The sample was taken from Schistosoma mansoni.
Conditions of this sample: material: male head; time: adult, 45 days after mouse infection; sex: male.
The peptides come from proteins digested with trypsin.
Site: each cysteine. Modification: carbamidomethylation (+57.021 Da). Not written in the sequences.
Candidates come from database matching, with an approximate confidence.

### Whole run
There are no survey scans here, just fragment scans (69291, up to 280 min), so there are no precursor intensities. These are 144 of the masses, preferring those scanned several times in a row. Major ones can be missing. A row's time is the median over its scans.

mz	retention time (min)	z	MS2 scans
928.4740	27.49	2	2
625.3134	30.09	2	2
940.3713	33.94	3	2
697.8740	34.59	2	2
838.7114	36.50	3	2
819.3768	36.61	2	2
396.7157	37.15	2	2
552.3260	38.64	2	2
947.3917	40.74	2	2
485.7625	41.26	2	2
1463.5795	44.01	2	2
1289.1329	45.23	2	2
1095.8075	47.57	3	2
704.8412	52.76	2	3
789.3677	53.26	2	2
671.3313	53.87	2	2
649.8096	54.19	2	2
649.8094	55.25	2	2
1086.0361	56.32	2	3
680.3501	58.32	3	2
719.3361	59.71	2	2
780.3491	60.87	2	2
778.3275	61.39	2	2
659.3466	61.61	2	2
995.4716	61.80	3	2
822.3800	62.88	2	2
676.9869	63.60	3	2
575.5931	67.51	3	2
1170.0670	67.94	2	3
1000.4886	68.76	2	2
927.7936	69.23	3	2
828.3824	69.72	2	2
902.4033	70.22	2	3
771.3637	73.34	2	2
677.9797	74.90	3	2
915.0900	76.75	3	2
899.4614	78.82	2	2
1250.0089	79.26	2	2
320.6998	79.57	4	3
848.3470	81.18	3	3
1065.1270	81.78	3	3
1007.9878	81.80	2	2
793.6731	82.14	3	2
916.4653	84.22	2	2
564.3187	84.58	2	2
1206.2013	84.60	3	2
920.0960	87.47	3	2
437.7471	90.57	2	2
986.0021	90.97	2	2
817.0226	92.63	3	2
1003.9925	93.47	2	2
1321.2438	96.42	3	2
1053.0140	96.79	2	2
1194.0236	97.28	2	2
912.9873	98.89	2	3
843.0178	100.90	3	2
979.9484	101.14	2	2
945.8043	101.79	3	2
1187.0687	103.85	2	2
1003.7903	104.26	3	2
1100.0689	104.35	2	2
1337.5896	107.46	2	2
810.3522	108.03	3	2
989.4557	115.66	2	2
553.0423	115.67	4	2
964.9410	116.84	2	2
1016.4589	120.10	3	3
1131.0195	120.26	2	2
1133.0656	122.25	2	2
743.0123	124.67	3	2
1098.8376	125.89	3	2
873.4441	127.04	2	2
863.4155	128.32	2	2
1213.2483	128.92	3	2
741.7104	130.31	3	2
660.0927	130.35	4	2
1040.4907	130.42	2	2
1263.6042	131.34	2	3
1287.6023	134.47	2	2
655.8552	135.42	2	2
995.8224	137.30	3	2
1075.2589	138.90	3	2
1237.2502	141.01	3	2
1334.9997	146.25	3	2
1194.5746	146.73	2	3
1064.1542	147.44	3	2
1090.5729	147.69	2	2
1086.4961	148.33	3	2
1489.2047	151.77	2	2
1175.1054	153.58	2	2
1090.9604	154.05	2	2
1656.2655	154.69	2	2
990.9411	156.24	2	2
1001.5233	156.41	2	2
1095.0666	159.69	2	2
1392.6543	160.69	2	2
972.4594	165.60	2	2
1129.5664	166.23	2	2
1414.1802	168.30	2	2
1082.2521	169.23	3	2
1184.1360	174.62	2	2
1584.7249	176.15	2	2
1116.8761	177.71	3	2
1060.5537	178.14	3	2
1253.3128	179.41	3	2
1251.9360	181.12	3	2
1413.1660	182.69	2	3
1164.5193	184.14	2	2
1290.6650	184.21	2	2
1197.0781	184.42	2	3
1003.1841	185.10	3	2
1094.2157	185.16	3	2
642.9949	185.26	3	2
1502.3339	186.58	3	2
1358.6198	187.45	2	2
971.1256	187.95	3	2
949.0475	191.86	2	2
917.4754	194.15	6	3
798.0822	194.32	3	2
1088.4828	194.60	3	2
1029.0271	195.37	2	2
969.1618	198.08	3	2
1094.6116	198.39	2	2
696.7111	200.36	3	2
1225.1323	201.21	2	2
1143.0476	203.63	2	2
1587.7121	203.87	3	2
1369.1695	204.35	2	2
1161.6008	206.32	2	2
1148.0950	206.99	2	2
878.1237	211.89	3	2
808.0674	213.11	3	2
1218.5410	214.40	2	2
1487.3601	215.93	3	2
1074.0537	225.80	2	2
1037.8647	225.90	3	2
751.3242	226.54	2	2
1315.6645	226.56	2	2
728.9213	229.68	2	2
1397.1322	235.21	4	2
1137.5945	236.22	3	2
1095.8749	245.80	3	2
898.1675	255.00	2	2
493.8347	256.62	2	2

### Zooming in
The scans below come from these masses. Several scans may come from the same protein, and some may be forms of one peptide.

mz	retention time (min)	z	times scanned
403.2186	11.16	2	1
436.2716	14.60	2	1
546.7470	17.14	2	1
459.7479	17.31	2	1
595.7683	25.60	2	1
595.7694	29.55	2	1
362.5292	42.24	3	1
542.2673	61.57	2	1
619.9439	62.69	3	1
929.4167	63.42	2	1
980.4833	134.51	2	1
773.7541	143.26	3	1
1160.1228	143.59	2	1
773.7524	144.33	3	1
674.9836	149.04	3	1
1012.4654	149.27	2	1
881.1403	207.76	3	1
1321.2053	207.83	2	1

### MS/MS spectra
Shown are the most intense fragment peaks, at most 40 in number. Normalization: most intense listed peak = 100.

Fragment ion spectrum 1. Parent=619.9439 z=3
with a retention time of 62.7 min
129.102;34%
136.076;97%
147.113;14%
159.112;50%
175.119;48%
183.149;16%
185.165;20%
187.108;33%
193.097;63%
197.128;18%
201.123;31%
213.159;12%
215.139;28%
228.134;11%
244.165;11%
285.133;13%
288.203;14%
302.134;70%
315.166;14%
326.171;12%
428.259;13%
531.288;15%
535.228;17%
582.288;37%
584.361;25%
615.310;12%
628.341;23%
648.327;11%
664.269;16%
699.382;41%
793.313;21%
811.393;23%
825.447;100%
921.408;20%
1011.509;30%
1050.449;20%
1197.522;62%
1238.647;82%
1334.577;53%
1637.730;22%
Candidate: GYGFVHFEKEECAER (99%)
Source protein: Polyadenylate-binding protein (G4VQ61)
Fragment matches:
129.102;34% <unknown>
136.076;97% <imm. Y>
147.113;14% <unknown>
159.112;50% <unknown>
175.119;48% <y1>
183.149;16% <unknown>
185.165;20% <unknown>
187.108;33% <unknown>
193.097;63% <a2>
197.128;18% <unknown>
201.123;31% <unknown>
213.159;12% <unknown>
215.139;28% <unknown>
228.134;11% <unknown>
244.165;11% <unknown>
285.133;13% <unknown>
288.203;14% <unknown>
302.134;70% <unknown>
315.166;14% <unknown>
326.171;12% <unknown>
428.259;13% <unknown>
531.288;15% <unknown>
535.228;17% <y4>
582.288;37% <unknown>
584.361;25% <unknown>
615.310;12% <unknown>
628.341;23% <unknown>
648.327;11% <unknown>
664.269;16% <y5>
699.382;41% <unknown>
793.313;21% <y6>
811.393;23% <unknown>
825.447;100% <unknown>
921.408;20% <y7>
1011.509;30% <unknown>
1050.449;20% <y8>
1197.522;62% <y9>
1238.647;82% <unknown>
1334.577;53% <y10>
1637.730;22% <y13>

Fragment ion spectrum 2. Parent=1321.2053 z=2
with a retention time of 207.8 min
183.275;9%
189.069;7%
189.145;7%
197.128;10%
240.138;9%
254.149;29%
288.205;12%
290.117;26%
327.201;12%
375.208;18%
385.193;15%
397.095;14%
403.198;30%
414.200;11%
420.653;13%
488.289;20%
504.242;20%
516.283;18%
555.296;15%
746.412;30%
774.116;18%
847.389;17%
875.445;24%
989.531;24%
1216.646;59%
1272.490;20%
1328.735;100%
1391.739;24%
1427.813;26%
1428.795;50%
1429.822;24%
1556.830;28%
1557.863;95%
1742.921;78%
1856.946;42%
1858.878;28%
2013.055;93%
Candidate: LTGMLLGVDNAEVINLLESEELLR (90%)
Source protein: Polyadenylate-binding protein (G4VQ61)
Fragment matches:
183.275;9% <unknown>
189.069;7% <int(GM)>
189.145;7% <unknown>
197.128;10% <b2-H2O>
240.138;9% <unknown>
254.149;29% <b3-H2O>
288.205;12% <y2>
290.117;26% <int(TGM)>
327.201;12% <int(VIN)>
375.208;18% <a4>
385.193;15% <b4-H2O>
397.095;14% <unknown>
403.198;30% <b4>
414.200;11% <unknown>
420.653;13% <unknown>
488.289;20% <a5>
504.242;20% <unknown>
516.283;18% <b5>
555.296;15% <unknown>
746.412;30% <y6>
774.116;18% <unknown>
847.389;17% <unknown>
875.445;24% <y7>
989.531;24% <unknown>
1216.646;59% <unknown>
1272.490;20% <unknown>
1328.735;100% <y11>
1391.739;24% <unknown>
1427.813;26% <y12>
1428.795;50% <unknown>
1429.822;24% <unknown>
1556.830;28% <y13>
1557.863;95% <unknown>
1742.921;78% <unknown>
1856.946;42% <y16>
1858.878;28% <unknown>
2013.055;93% <y18>

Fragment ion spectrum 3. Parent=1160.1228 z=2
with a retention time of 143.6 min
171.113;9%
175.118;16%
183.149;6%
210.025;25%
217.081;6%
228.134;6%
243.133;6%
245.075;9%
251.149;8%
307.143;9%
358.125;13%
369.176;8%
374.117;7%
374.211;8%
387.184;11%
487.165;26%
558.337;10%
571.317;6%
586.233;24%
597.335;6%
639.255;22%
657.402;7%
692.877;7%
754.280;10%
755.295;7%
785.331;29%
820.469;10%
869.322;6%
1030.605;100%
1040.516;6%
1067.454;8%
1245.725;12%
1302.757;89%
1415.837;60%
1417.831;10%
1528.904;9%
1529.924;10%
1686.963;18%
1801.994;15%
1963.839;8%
Candidate: AVTDMN(deam)GTIIGSKPLYVALAQR (90%)
Source protein: Polyadenylate-binding protein (G4VQ61)
Fragment matches:
171.113;9% <b2>
175.118;16% <y1>
183.149;6% <unknown>
210.025;25% <unknown>
217.081;6% <int(TD)>
228.134;6% <unknown>
243.133;6% <unknown>
245.075;9% <unknown>
251.149;8% <unknown>
307.143;9% <unknown>
358.125;13% <unknown>
369.176;8% <b4-H2O>
374.117;7% <unknown>
374.211;8% <y3>
387.184;11% <b4>
487.165;26% <unknown>
558.337;10% <y5>
571.317;6% <unknown>
586.233;24% <unknown>
597.335;6% <unknown>
639.255;22% <unknown>
657.402;7% <y6>
692.877;7% <unknown>
754.280;10% <unknown>
755.295;7% <unknown>
785.331;29% <unknown>
820.469;10% <y7>
869.322;6% <unknown>
1030.605;100% <y9>
1040.516;6% <unknown>
1067.454;8% <unknown>
1245.725;12% <y11>
1302.757;89% <y12>
1415.837;60% <y13>
1417.831;10% <unknown>
1528.904;9% <y14>
1529.924;10% <unknown>
1686.963;18% <y16>
1801.994;15% <y17>
1963.839;8% <unknown>

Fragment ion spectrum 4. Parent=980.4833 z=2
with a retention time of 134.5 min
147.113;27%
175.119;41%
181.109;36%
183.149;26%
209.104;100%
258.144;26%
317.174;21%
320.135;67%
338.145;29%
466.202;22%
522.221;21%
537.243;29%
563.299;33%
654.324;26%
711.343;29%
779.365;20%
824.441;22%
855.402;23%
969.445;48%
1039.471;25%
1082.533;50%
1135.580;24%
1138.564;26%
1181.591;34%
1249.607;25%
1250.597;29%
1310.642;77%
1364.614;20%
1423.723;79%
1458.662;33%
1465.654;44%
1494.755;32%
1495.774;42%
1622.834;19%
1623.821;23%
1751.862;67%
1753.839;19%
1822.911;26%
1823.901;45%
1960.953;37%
Candidate: HAEQALEVLNYESLMGR (99%)
Source protein: Polyadenylate-binding protein (G4VQ61)
Fragment matches:
147.113;27% <unknown>
175.119;41% <y1>
181.109;36% <a2>
183.149;26% <unknown>
209.104;100% <b2>
258.144;26% <unknown>
317.174;21% <unknown>
320.135;67% <b3-H2O>
338.145;29% <b3>
466.202;22% <b4>
522.221;21% <unknown>
537.243;29% <b5>
563.299;33% <y5>
654.324;26% <unknown>
711.343;29% <unknown>
779.365;20% <b7>
824.441;22% <unknown>
855.402;23% <y7>
969.445;48% <y8>
1039.471;25% <unknown>
1082.533;50% <y9>
1135.580;24% <unknown>
1138.564;26% <unknown>
1181.591;34% <y10>
1249.607;25% <unknown>
1250.597;29% <b11-H2O>
1310.642;77% <y11>
1364.614;20% <unknown>
1423.723;79% <y12>
1458.662;33% <unknown>
1465.654;44% <unknown>
1494.755;32% <y13>
1495.774;42% <unknown>
1622.834;19% <y14>
1623.821;23% <unknown>
1751.862;67% <y15>
1753.839;19% <unknown>
1822.911;26% <y16>
1823.901;45% <y16 isotope>
1960.953;37% <unknown>

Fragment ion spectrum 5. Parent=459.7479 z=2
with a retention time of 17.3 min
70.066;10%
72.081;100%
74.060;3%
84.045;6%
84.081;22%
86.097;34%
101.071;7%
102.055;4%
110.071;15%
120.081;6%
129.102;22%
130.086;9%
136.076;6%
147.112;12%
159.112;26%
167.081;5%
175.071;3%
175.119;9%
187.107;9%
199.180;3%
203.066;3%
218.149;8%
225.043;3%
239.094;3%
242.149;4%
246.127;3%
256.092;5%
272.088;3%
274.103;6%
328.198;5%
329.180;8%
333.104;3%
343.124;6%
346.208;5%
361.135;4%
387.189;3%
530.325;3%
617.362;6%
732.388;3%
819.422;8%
Candidate: VSDSALQAK (99%)
Source protein: Polyadenylate-binding protein (G4VQ61)
Fragment matches:
70.066;10% <unknown>
72.081;100% <imm. V>
74.060;3% <unknown>
84.045;6% <imm. Q-NH3>
84.081;22% <imm. K-NH3>
86.097;34% <imm. L/I>
101.071;7% <imm. Q>
102.055;4% <unknown>
110.071;15% <unknown>
120.081;6% <unknown>
129.102;22% <y1-H2O>
130.086;9% <y1-NH3>
136.076;6% <unknown>
147.112;12% <y1>
159.112;26% <a2>
167.081;5% <unknown>
175.071;3% <int(SD-CO)>
175.119;9% <unknown>
187.107;9% <b2>
199.180;3% <unknown>
203.066;3% <int(SD)>
218.149;8% <y2>
225.043;3% <unknown>
239.094;3% <unknown>
242.149;4% <int(LQ)>
246.127;3% <unknown>
256.092;5% <int(DSA-H2O)>
272.088;3% <unknown>
274.103;6% <int(DSA)>
328.198;5% <y3-H2O>
329.180;8% <y3-NH3>
333.104;3% <unknown>
343.124;6% <unknown>
346.208;5% <y3>
361.135;4% <int(SDSA)>
387.189;3% <int(DSAL)>
530.325;3% <y5>
617.362;6% <y6>
732.388;3% <y7>
819.422;8% <y8>

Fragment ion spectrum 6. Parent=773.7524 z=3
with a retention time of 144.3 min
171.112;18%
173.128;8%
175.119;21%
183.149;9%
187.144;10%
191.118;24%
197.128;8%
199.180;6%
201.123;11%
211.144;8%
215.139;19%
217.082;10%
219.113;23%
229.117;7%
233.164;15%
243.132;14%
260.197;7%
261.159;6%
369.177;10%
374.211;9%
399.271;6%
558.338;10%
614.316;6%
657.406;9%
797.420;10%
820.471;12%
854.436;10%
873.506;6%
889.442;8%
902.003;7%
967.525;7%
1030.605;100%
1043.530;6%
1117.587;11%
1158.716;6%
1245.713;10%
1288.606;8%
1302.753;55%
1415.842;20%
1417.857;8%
Same neutral mass as scan 3, at another charge. Recurring here: that scan's y3, y5, y6, y7, y9, y11, y12 and y13.
Candidate: AVTDMN(deam)GTIIGSKPLYVALAQR (75%) / AVTDMNGTIIGSKPLYVALAQR isolated at M+1 (10%)
A deamidated peptide is hard to tell from a heavier isotope of the unmodified one.
Source protein: Polyadenylate-binding protein (G4VQ61)
Fragment matches (best match):
171.112;18% <b2>
173.128;8% <int(VT-CO)>
175.119;21% <y1>
183.149;9% <int(PL-CO)>
187.144;10% <int(TI-CO)>
191.118;24% <unknown>
197.128;8% <int(TI-H2O)>
199.180;6% <unknown>
201.123;11% <int(VT)>
211.144;8% <int(PL)>
215.139;19% <int(TI)>
217.082;10% <int(TD)>
219.113;23% <unknown>
229.117;7% <unknown>
233.164;15% <unknown>
243.132;14% <unknown>
260.197;7% <unknown>
261.159;6% <unknown>
369.177;10% <b4-H2O>
374.211;9% <y3>
399.271;6% <unknown>
558.338;10% <y5>
614.316;6% <unknown>
657.406;9% <y6>
797.420;10% <unknown>
820.471;12% <y7>
854.436;10% <unknown>
873.506;6% <unknown>
889.442;8% <unknown>
902.003;7% <unknown>
967.525;7% <unknown>
1030.605;100% <y9>
1043.530;6% <unknown>
1117.587;11% <unknown>
1158.716;6% <y10>
1245.713;10% <y11>
1288.606;8% <unknown>
1302.753;55% <y12>
1415.842;20% <y13>
1417.857;8% <unknown>

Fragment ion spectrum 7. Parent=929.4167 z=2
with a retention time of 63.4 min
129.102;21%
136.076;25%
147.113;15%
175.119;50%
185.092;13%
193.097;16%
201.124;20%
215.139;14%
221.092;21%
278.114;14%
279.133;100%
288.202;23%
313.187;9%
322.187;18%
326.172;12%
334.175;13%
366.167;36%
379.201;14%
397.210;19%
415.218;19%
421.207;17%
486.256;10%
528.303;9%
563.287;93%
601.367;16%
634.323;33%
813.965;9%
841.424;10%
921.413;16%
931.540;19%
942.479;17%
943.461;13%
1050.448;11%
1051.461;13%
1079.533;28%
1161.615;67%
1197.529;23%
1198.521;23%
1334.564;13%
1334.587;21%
The same neutral mass as scan 1, in a different charge state. Recurring here: that scan's y1, y7, y8, y9 and y10.
Candidate: GYGFVHFEKEECAER (99%)
Source protein: Polyadenylate-binding protein (G4VQ61)
Fragment matches:
129.102;21% <unknown>
136.076;25% <imm. Y>
147.113;15% <unknown>
175.119;50% <y1>
185.092;13% <unknown>
193.097;16% <a2>
201.124;20% <unknown>
215.139;14% <unknown>
221.092;21% <b2>
278.114;14% <b3>
279.133;100% <unknown>
288.202;23% <unknown>
313.187;9% <unknown>
322.187;18% <unknown>
326.172;12% <unknown>
334.175;13% <unknown>
366.167;36% <unknown>
379.201;14% <unknown>
397.210;19% <unknown>
415.218;19% <unknown>
421.207;17% <unknown>
486.256;10% <unknown>
528.303;9% <unknown>
563.287;93% <unknown>
601.367;16% <unknown>
634.323;33% <unknown>
813.965;9% <unknown>
841.424;10% <unknown>
921.413;16% <y7>
931.540;19% <unknown>
942.479;17% <unknown>
943.461;13% <unknown>
1050.448;11% <y8>
1051.461;13% <unknown>
1079.533;28% <unknown>
1161.615;67% <unknown>
1197.529;23% <y9>
1198.521;23% <unknown>
1334.564;13% <unknown>
1334.587;21% <y10>

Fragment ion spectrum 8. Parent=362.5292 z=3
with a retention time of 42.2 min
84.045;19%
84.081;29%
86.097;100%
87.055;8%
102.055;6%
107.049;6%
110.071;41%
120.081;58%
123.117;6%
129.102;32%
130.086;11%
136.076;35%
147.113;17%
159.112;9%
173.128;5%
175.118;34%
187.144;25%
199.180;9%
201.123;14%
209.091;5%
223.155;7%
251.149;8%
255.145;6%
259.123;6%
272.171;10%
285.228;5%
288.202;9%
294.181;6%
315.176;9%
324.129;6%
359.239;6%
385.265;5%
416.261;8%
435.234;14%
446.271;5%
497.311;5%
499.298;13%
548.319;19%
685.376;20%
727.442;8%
Candidate: TLGEHLYPR (99%)
Source protein: Polyadenylate-binding protein (G4VQ61)
Fragment matches:
84.045;19% <imm. E-H2O>
84.081;29% <unknown>
86.097;100% <imm. L/I>
87.055;8% <unknown>
102.055;6% <imm. E>
107.049;6% <unknown>
110.071;41% <imm. H>
120.081;58% <unknown>
123.117;6% <unknown>
129.102;32% <unknown>
130.086;11% <unknown>
136.076;35% <imm. Y>
147.113;17% <unknown>
159.112;9% <unknown>
173.128;5% <unknown>
175.118;34% <y1>
187.144;25% <a2>
199.180;9% <unknown>
201.123;14% <unknown>
209.091;5% <unknown>
223.155;7% <int(HL-CO)>
251.149;8% <int(HL)>
255.145;6% <y2-NH3>
259.123;6% <unknown>
272.171;10% <y2>
285.228;5% <unknown>
288.202;9% <unknown>
294.181;6% <unknown>
315.176;9% <unknown>
324.129;6% <int(GEH)>
359.239;6% <unknown>
385.265;5% <unknown>
416.261;8% <unknown>
435.234;14% <y3>
446.271;5% <unknown>
497.311;5% <unknown>
499.298;13% <unknown>
548.319;19% <y4>
685.376;20% <y5>
727.442;8% <unknown>

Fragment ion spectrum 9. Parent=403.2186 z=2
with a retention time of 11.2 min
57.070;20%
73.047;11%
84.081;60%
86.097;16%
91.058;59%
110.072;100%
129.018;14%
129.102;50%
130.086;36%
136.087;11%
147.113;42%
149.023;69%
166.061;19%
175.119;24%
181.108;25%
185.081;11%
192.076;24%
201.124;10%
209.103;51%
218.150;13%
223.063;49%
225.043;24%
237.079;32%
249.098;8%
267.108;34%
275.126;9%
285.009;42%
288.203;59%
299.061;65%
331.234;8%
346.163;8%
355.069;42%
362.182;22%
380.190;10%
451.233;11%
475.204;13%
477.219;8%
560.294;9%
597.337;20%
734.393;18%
Candidate: AHHELAK (99%)
Source protein: Rho2 GTPase (Rho2, Q8I8A1)
Fragment matches:
57.070;20% <unknown>
73.047;11% <unknown>
84.081;60% <imm. K-NH3>
86.097;16% <imm. L/I>
91.058;59% <unknown>
110.072;100% <imm. H>
129.018;14% <unknown>
129.102;50% <y1-H2O>
130.086;36% <y1-NH3>
136.087;11% <unknown>
147.113;42% <y1>
149.023;69% <unknown>
166.061;19% <unknown>
175.119;24% <unknown>
181.108;25% <a2>
185.081;11% <unknown>
192.076;24% <unknown>
201.124;10% <y2-NH3>
209.103;51% <b2>
218.150;13% <y2>
223.063;49% <unknown>
225.043;24% <unknown>
237.079;32% <unknown>
249.098;8% <unknown>
267.108;34% <unknown>
275.126;9% <unknown>
285.009;42% <unknown>
288.203;59% <unknown>
299.061;65% <unknown>
331.234;8% <y3>
346.163;8% <b3>
355.069;42% <unknown>
362.182;22% <int(HEL-H2O)>
380.190;10% <int(HEL)>
451.233;11% <int(HELA)>
475.204;13% <b4>
477.219;8% <unknown>
560.294;9% <unknown>
597.337;20% <y5>
734.393;18% <y6>

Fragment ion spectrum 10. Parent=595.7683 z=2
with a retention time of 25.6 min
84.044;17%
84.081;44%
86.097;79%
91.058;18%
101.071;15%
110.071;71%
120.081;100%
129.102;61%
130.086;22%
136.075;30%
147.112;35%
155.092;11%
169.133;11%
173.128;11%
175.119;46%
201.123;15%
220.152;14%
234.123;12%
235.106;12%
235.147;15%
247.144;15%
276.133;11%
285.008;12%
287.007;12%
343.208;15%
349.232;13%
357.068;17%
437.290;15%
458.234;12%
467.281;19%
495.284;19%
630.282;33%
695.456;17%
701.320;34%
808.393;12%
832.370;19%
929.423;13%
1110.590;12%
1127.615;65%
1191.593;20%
Candidate: NFPPETDNEK (90%)
Source protein: Polyadenylate-binding protein (G4VQ61)
Fragment matches:
84.044;17% <imm. E-H2O>
84.081;44% <imm. K-NH3>
86.097;79% <unknown>
91.058;18% <unknown>
101.071;15% <unknown>
110.071;71% <unknown>
120.081;100% <imm. F>
129.102;61% <y1-H2O>
130.086;22% <y1-NH3>
136.075;30% <unknown>
147.112;35% <y1>
155.092;11% <unknown>
169.133;11% <unknown>
173.128;11% <unknown>
175.119;46% <unknown>
201.123;15% <unknown>
220.152;14% <unknown>
234.123;12% <a2>
235.106;12% <unknown>
235.147;15% <unknown>
247.144;15% <unknown>
276.133;11% <unknown>
285.008;12% <unknown>
287.007;12% <unknown>
343.208;15% <unknown>
349.232;13% <unknown>
357.068;17% <unknown>
437.290;15% <unknown>
458.234;12% <unknown>
467.281;19% <unknown>
495.284;19% <unknown>
630.282;33% <unknown>
695.456;17% <unknown>
701.320;34% <unknown>
808.393;12% <unknown>
832.370;19% <y7>
929.423;13% <y8>
1110.590;12% <unknown>
1127.615;65% <unknown>
1191.593;20% <unknown>

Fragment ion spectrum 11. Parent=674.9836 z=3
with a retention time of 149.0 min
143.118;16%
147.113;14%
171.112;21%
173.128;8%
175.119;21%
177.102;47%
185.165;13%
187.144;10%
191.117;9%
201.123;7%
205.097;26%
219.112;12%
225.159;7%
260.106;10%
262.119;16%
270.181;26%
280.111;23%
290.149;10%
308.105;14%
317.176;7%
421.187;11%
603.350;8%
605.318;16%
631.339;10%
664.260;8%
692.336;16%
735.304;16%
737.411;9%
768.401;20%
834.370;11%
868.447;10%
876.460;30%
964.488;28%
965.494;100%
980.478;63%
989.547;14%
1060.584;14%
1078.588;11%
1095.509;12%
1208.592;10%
Candidate: GFGFVCFLDPDHAENAVK (90%)
Source protein: Polyadenylate-binding protein (G4VQ61)
Fragment matches:
143.118;16% <unknown>
147.113;14% <y1>
171.112;21% <unknown>
173.128;8% <unknown>
175.119;21% <unknown>
177.102;47% <a2>
185.165;13% <unknown>
187.144;10% <unknown>
191.117;9% <unknown>
201.123;7% <unknown>
205.097;26% <b2>
219.112;12% <unknown>
225.159;7% <unknown>
260.106;10% <unknown>
262.119;16% <b3>
270.181;26% <unknown>
280.111;23% <unknown>
290.149;10% <unknown>
308.105;14% <unknown>
317.176;7% <unknown>
421.187;11% <int(PDHA)>
603.350;8% <unknown>
605.318;16% <unknown>
631.339;10% <y6>
664.260;8% <unknown>
692.336;16% <unknown>
735.304;16% <unknown>
737.411;9% <unknown>
768.401;20% <y7>
834.370;11% <unknown>
868.447;10% <unknown>
876.460;30% <unknown>
964.488;28% <unknown>
965.494;100% <unknown>
980.478;63% <y9>
989.547;14% <unknown>
1060.584;14% <unknown>
1078.588;11% <unknown>
1095.509;12% <y10>
1208.592;10% <y11>

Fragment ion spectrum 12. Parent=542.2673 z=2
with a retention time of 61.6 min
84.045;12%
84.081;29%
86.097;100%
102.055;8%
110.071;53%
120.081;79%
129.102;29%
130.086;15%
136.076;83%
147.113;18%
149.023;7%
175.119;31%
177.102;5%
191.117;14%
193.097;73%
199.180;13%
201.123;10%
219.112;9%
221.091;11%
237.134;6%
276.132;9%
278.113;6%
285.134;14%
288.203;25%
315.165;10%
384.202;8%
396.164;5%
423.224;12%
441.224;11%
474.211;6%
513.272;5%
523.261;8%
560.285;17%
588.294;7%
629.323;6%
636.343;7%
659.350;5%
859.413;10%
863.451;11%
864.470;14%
Relative to scan 1, the neutral mass is about 774.29 Da lighter. Shifted by that mass: that scan's y7 to 147.113 (y1 here), y9 to 423.224 (y3 here), y10 to 560.285 (y4 here).
Candidate: GYGFVHFEK (99%)
Source protein: Polyadenylate-binding protein (G4VQ61)
Fragment matches:
84.045;12% <imm. E-H2O>
84.081;29% <imm. K-NH3>
86.097;100% <unknown>
102.055;8% <imm. E>
110.071;53% <imm. H>
120.081;79% <imm. F>
129.102;29% <y1-H2O>
130.086;15% <y1-NH3>
136.076;83% <imm. Y>
147.113;18% <y1>
149.023;7% <unknown>
175.119;31% <unknown>
177.102;5% <unknown>
191.117;14% <unknown>
193.097;73% <a2>
199.180;13% <unknown>
201.123;10% <unknown>
219.112;9% <unknown>
221.091;11% <b2>
237.134;6% <int(VH)>
276.132;9% <unknown>
278.113;6% <b3>
285.134;14% <int(HF)>
288.203;25% <unknown>
315.165;10% <unknown>
384.202;8% <int(FVH)>
396.164;5% <unknown>
423.224;12% <y3>
441.224;11% <int(GFVH)>
474.211;6% <unknown>
513.272;5% <unknown>
523.261;8% <unknown>
560.285;17% <y4>
588.294;7% <unknown>
629.323;6% <unknown>
636.343;7% <unknown>
659.350;5% <y5>
859.413;10% <unknown>
863.451;11% <unknown>
864.470;14% <unknown>

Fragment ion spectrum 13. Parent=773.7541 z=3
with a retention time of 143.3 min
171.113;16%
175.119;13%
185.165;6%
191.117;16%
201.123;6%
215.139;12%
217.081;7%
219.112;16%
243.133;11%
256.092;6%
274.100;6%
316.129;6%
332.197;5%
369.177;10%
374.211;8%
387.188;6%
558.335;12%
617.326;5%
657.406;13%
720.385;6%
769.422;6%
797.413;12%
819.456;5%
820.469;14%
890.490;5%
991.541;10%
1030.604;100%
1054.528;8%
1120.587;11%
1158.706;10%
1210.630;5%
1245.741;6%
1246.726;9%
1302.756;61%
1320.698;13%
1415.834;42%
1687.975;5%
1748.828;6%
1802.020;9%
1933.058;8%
The same neutral mass as scan 3, in a different charge state and at about the same time. The peaks in common include scan 3's y5, y6, y7, y9, y11, y12, y13 and y17.
Candidate: AVTDMN(deam)GTIIGSKPLYVALAQR (75%) / AVTDMNGTIIGSKPLYVALAQR isolated at M+1 (15%)
A deamidated peptide is hard to tell from a heavier isotope of the unmodified one.
Source protein: Polyadenylate-binding protein (G4VQ61)
Fragment matches (best match):
171.113;16% <b2>
175.119;13% <y1>
185.165;6% <unknown>
191.117;16% <unknown>
201.123;6% <int(VT)>
215.139;12% <int(TI)>
217.081;7% <int(TD)>
219.112;16% <unknown>
243.133;11% <unknown>
256.092;6% <unknown>
274.100;6% <unknown>
316.129;6% <unknown>
332.197;5% <unknown>
369.177;10% <b4-H2O>
374.211;8% <y3>
387.188;6% <b4>
558.335;12% <y5>
617.326;5% <unknown>
657.406;13% <y6>
720.385;6% <unknown>
769.422;6% <unknown>
797.413;12% <unknown>
819.456;5% <unknown>
820.469;14% <y7>
890.490;5% <unknown>
991.541;10% <unknown>
1030.604;100% <y9>
1054.528;8% <unknown>
1120.587;11% <unknown>
1158.706;10% <y10>
1210.630;5% <unknown>
1245.741;6% <y11>
1246.726;9% <unknown>
1302.756;61% <y12>
1320.698;13% <unknown>
1415.834;42% <y13>
1687.975;5% <unknown>
1748.828;6% <unknown>
1802.020;9% <y17>
1933.058;8% <y18>

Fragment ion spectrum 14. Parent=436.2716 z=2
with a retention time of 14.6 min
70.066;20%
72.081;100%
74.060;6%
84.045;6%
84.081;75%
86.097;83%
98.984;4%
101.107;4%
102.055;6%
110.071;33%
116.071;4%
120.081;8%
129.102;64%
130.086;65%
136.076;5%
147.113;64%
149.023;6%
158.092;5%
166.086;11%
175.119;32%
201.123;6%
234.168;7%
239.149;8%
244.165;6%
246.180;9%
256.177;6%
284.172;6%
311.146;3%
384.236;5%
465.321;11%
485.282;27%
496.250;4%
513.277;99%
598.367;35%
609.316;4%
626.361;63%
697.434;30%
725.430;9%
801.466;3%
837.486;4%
Candidate: VRQELVK (80%)
Source protein: Rho2 GTPase (Rho2, Q8I8A1), if the peptide is right
Fragment matches:
70.066;20% <unknown>
72.081;100% <imm. V>
74.060;6% <unknown>
84.045;6% <imm. E-H2O>
84.081;75% <imm. K-NH3>
86.097;83% <imm. L/I>
98.984;4% <unknown>
101.107;4% <imm. K>
102.055;6% <imm. E>
110.071;33% <unknown>
116.071;4% <unknown>
120.081;8% <unknown>
129.102;64% <y1-H2O>
130.086;65% <y1-NH3>
136.076;5% <unknown>
147.113;64% <y1>
149.023;6% <unknown>
158.092;5% <unknown>
166.086;11% <unknown>
175.119;32% <unknown>
201.123;6% <unknown>
234.168;7% <unknown>
239.149;8% <b2-NH3>
244.165;6% <unknown>
246.180;9% <y2>
256.177;6% <b2>
284.172;6% <unknown>
311.146;3% <unknown>
384.236;5% <b3>
465.321;11% <unknown>
485.282;27% <a4>
496.250;4% <b4-NH3>
513.277;99% <b4>
598.367;35% <a5>
609.316;4% <unknown>
626.361;63% <b5>
697.434;30% <a6>
725.430;9% <b6>
801.466;3% <unknown>
837.486;4% <unknown>

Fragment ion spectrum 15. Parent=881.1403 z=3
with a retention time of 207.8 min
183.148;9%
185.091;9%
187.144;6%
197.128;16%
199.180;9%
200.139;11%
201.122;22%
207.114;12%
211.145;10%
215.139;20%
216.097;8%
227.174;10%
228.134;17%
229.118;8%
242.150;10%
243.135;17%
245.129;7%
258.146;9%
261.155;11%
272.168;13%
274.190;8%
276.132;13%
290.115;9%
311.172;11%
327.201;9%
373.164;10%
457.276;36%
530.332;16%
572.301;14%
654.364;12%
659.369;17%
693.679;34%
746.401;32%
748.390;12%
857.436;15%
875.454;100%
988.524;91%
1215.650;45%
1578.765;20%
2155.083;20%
Candidate: LTGMLLGVDNAEVINLLESEELLR (90%)
Source protein: Polyadenylate-binding protein (G4VQ61)
Fragment matches:
183.148;9% <unknown>
185.091;9% <unknown>
187.144;6% <a2>
197.128;16% <b2-H2O>
199.180;9% <int(LL-CO)>
200.139;11% <int(IN-CO)>
201.122;22% <int(EV-CO)>
207.114;12% <unknown>
211.145;10% <unknown>
215.139;20% <b2>
216.097;8% <unknown>
227.174;10% <int(LL)>
228.134;17% <int(IN)>
229.118;8% <int(EV)>
242.150;10% <unknown>
243.135;17% <int(LE)>
245.129;7% <int(ML)>
258.146;9% <unknown>
261.155;11% <unknown>
272.168;13% <unknown>
274.190;8% <unknown>
276.132;13% <unknown>
290.115;9% <int(TGM)>
311.172;11% <unknown>
327.201;9% <int(VIN)>
373.164;10% <unknown>
457.276;36% <unknown>
530.332;16% <y4>
572.301;14% <unknown>
654.364;12% <unknown>
659.369;17% <y5>
693.679;34% <unknown>
746.401;32% <y6>
748.390;12% <unknown>
857.436;15% <y7-H2O>
875.454;100% <y7>
988.524;91% <y8>
1215.650;45% <y10>
1578.765;20% <unknown>
2155.083;20% <unknown>

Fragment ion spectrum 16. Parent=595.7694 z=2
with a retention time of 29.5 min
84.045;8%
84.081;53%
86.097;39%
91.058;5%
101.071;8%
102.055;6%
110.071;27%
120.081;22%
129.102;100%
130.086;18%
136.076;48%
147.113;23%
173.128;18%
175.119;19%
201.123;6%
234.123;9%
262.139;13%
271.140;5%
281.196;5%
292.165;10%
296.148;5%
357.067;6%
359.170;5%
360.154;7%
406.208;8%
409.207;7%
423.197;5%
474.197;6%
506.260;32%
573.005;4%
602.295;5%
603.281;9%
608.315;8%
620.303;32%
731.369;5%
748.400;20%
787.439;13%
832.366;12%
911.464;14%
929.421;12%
Same precursor as scan 10, but 4 min later. Recurring here: scan 10's y1, y7 and y8.
Candidate: NFPPETDNEK (90%)
Source protein: Polyadenylate-binding protein (G4VQ61)
Fragment matches:
84.045;8% <imm. E-H2O>
84.081;53% <imm. K-NH3>
86.097;39% <unknown>
91.058;5% <unknown>
101.071;8% <unknown>
102.055;6% <imm. E>
110.071;27% <unknown>
120.081;22% <imm. F>
129.102;100% <y1-H2O>
130.086;18% <y1-NH3>
136.076;48% <unknown>
147.113;23% <y1>
173.128;18% <unknown>
175.119;19% <unknown>
201.123;6% <unknown>
234.123;9% <a2>
262.139;13% <unknown>
271.140;5% <unknown>
281.196;5% <unknown>
292.165;10% <unknown>
296.148;5% <unknown>
357.067;6% <unknown>
359.170;5% <b3>
360.154;7% <unknown>
406.208;8% <unknown>
409.207;7% <unknown>
423.197;5% <unknown>
474.197;6% <unknown>
506.260;32% <unknown>
573.005;4% <unknown>
602.295;5% <unknown>
603.281;9% <unknown>
608.315;8% <unknown>
620.303;32% <unknown>
731.369;5% <unknown>
748.400;20% <unknown>
787.439;13% <unknown>
832.366;12% <y7>
911.464;14% <unknown>
929.421;12% <y8>

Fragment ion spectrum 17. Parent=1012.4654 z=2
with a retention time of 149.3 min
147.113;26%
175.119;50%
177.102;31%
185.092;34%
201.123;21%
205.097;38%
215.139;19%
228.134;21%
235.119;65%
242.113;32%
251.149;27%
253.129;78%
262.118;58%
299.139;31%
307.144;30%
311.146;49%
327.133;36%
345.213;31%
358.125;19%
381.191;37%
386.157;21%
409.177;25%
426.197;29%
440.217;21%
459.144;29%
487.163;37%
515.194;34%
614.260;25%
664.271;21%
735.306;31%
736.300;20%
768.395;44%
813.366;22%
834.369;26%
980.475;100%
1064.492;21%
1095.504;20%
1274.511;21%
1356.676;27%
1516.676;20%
Candidate: GFGFVCFLDPDHAENAVK isolated at M+1 (70%)
Source protein: Polyadenylate-binding protein (G4VQ61), if the peptide is right
Fragment matches:
147.113;26% <y1>
175.119;50% <unknown>
177.102;31% <a2>
185.092;34% <unknown>
201.123;21% <unknown>
205.097;38% <b2>
215.139;19% <unknown>
228.134;21% <unknown>
235.119;65% <unknown>
242.113;32% <unknown>
251.149;27% <unknown>
253.129;78% <unknown>
262.118;58% <b3>
299.139;31% <unknown>
307.144;30% <unknown>
311.146;49% <unknown>
327.133;36% <unknown>
345.213;31% <unknown>
358.125;19% <unknown>
381.191;37% <unknown>
386.157;21% <unknown>
409.177;25% <unknown>
426.197;29% <unknown>
440.217;21% <unknown>
459.144;29% <unknown>
487.163;37% <unknown>
515.194;34% <unknown>
614.260;25% <unknown>
664.271;21% <int(PDHAEN)>
735.306;31% <unknown>
736.300;20% <unknown>
768.395;44% <y7>
813.366;22% <unknown>
834.369;26% <unknown>
980.475;100% <y9>
1064.492;21% <unknown>
1095.504;20% <y10>
1274.511;21% <unknown>
1356.676;27% <unknown>
1516.676;20% <unknown>

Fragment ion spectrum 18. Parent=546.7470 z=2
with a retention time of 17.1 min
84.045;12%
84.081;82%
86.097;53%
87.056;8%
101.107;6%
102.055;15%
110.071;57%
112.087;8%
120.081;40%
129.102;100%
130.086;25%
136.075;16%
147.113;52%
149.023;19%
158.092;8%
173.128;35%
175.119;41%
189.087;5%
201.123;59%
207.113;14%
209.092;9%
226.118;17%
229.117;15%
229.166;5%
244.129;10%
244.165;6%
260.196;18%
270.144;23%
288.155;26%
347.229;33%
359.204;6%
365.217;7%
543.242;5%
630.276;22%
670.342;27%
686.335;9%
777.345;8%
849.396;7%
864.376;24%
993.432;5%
Candidate: VESFSACHR (99%)
Source protein: 6-pyruvoyltetrahydropterin synthase (G4M0A6)
Fragment matches:
84.045;12% <imm. E-H2O>
84.081;82% <unknown>
86.097;53% <unknown>
87.056;8% <unknown>
101.107;6% <unknown>
102.055;15% <imm. E>
110.071;57% <imm. H>
112.087;8% <imm. R-NH3>
120.081;40% <imm. F>
129.102;100% <unknown>
130.086;25% <unknown>
136.075;16% <unknown>
147.113;52% <unknown>
149.023;19% <unknown>
158.092;8% <y1-NH3>
173.128;35% <unknown>
175.119;41% <y1>
189.087;5% <unknown>
201.123;59% <a2>
207.113;14% <unknown>
209.092;9% <unknown>
226.118;17% <unknown>
229.117;15% <b2>
229.166;5% <unknown>
244.129;10% <unknown>
244.165;6% <unknown>
260.196;18% <unknown>
270.144;23% <unknown>
288.155;26% <a3>
347.229;33% <unknown>
359.204;6% <unknown>
365.217;7% <unknown>
543.242;5% <y4>
630.276;22% <y5>
670.342;27% <unknown>
686.335;9% <unknown>
777.345;8% <y6>
849.396;7% <unknown>
864.376;24% <y7>
993.432;5% <unknown>

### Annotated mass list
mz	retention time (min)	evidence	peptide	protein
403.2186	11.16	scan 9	AHHELAK	Rho2
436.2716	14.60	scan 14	VRQELVK (uncertain)	Rho2, if the peptide is right
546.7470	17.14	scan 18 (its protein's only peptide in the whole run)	VESFSACHR	6-pyruvoyltetrahydropterin synthase (G4M0A6) (rests on one peptide)
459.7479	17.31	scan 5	VSDSALQAK	Polyadenylate-binding protein (G4VQ61)
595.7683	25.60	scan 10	NFPPETDNEK	Polyadenylate-binding protein (G4VQ61)
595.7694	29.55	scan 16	NFPPETDNEK	Polyadenylate-binding protein (G4VQ61)
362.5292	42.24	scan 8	TLGEHLYPR	Polyadenylate-binding protein (G4VQ61)
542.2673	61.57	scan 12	GYGFVHFEK	Polyadenylate-binding protein (G4VQ61)
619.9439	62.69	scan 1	GYGFVHFEKEECAER	Polyadenylate-binding protein (G4VQ61)
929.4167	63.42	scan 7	GYGFVHFEKEECAER	Polyadenylate-binding protein (G4VQ61)
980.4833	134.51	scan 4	HAEQALEVLNYESLMGR	Polyadenylate-binding protein (G4VQ61)
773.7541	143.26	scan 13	AVTDMN(deam)GTIIGSKPLYVALAQR (uncertain)	Polyadenylate-binding protein (G4VQ61)
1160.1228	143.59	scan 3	AVTDMN(deam)GTIIGSKPLYVALAQR	Polyadenylate-binding protein (G4VQ61)
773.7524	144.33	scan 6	AVTDMN(deam)GTIIGSKPLYVALAQR (uncertain)	Polyadenylate-binding protein (G4VQ61)
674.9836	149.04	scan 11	GFGFVCFLDPDHAENAVK	Polyadenylate-binding protein (G4VQ61)
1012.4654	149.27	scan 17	GFGFVCFLDPDHAENAVK isolated at M+1 (uncertain)	Polyadenylate-binding protein (G4VQ61), if the peptide is right
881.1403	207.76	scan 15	LTGMLLGVDNAEVINLLESEELLR	Polyadenylate-binding protein (G4VQ61)
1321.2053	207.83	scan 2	LTGMLLGVDNAEVINLLESEELLR	Polyadenylate-binding protein (G4VQ61)

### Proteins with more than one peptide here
- Scans 1, 2, 3, 4, 5, 6, 7, 8, 10, 11, 12, 13, 15 and 16: 9 peptides of Polyadenylate-binding protein (G4VQ61). These scans cover residues 24-32, 66-82, 142-156, 198-207, 233-250, 352-373, 635-643 and 655-678 of its 726 residues. Scan 17 may belong here too.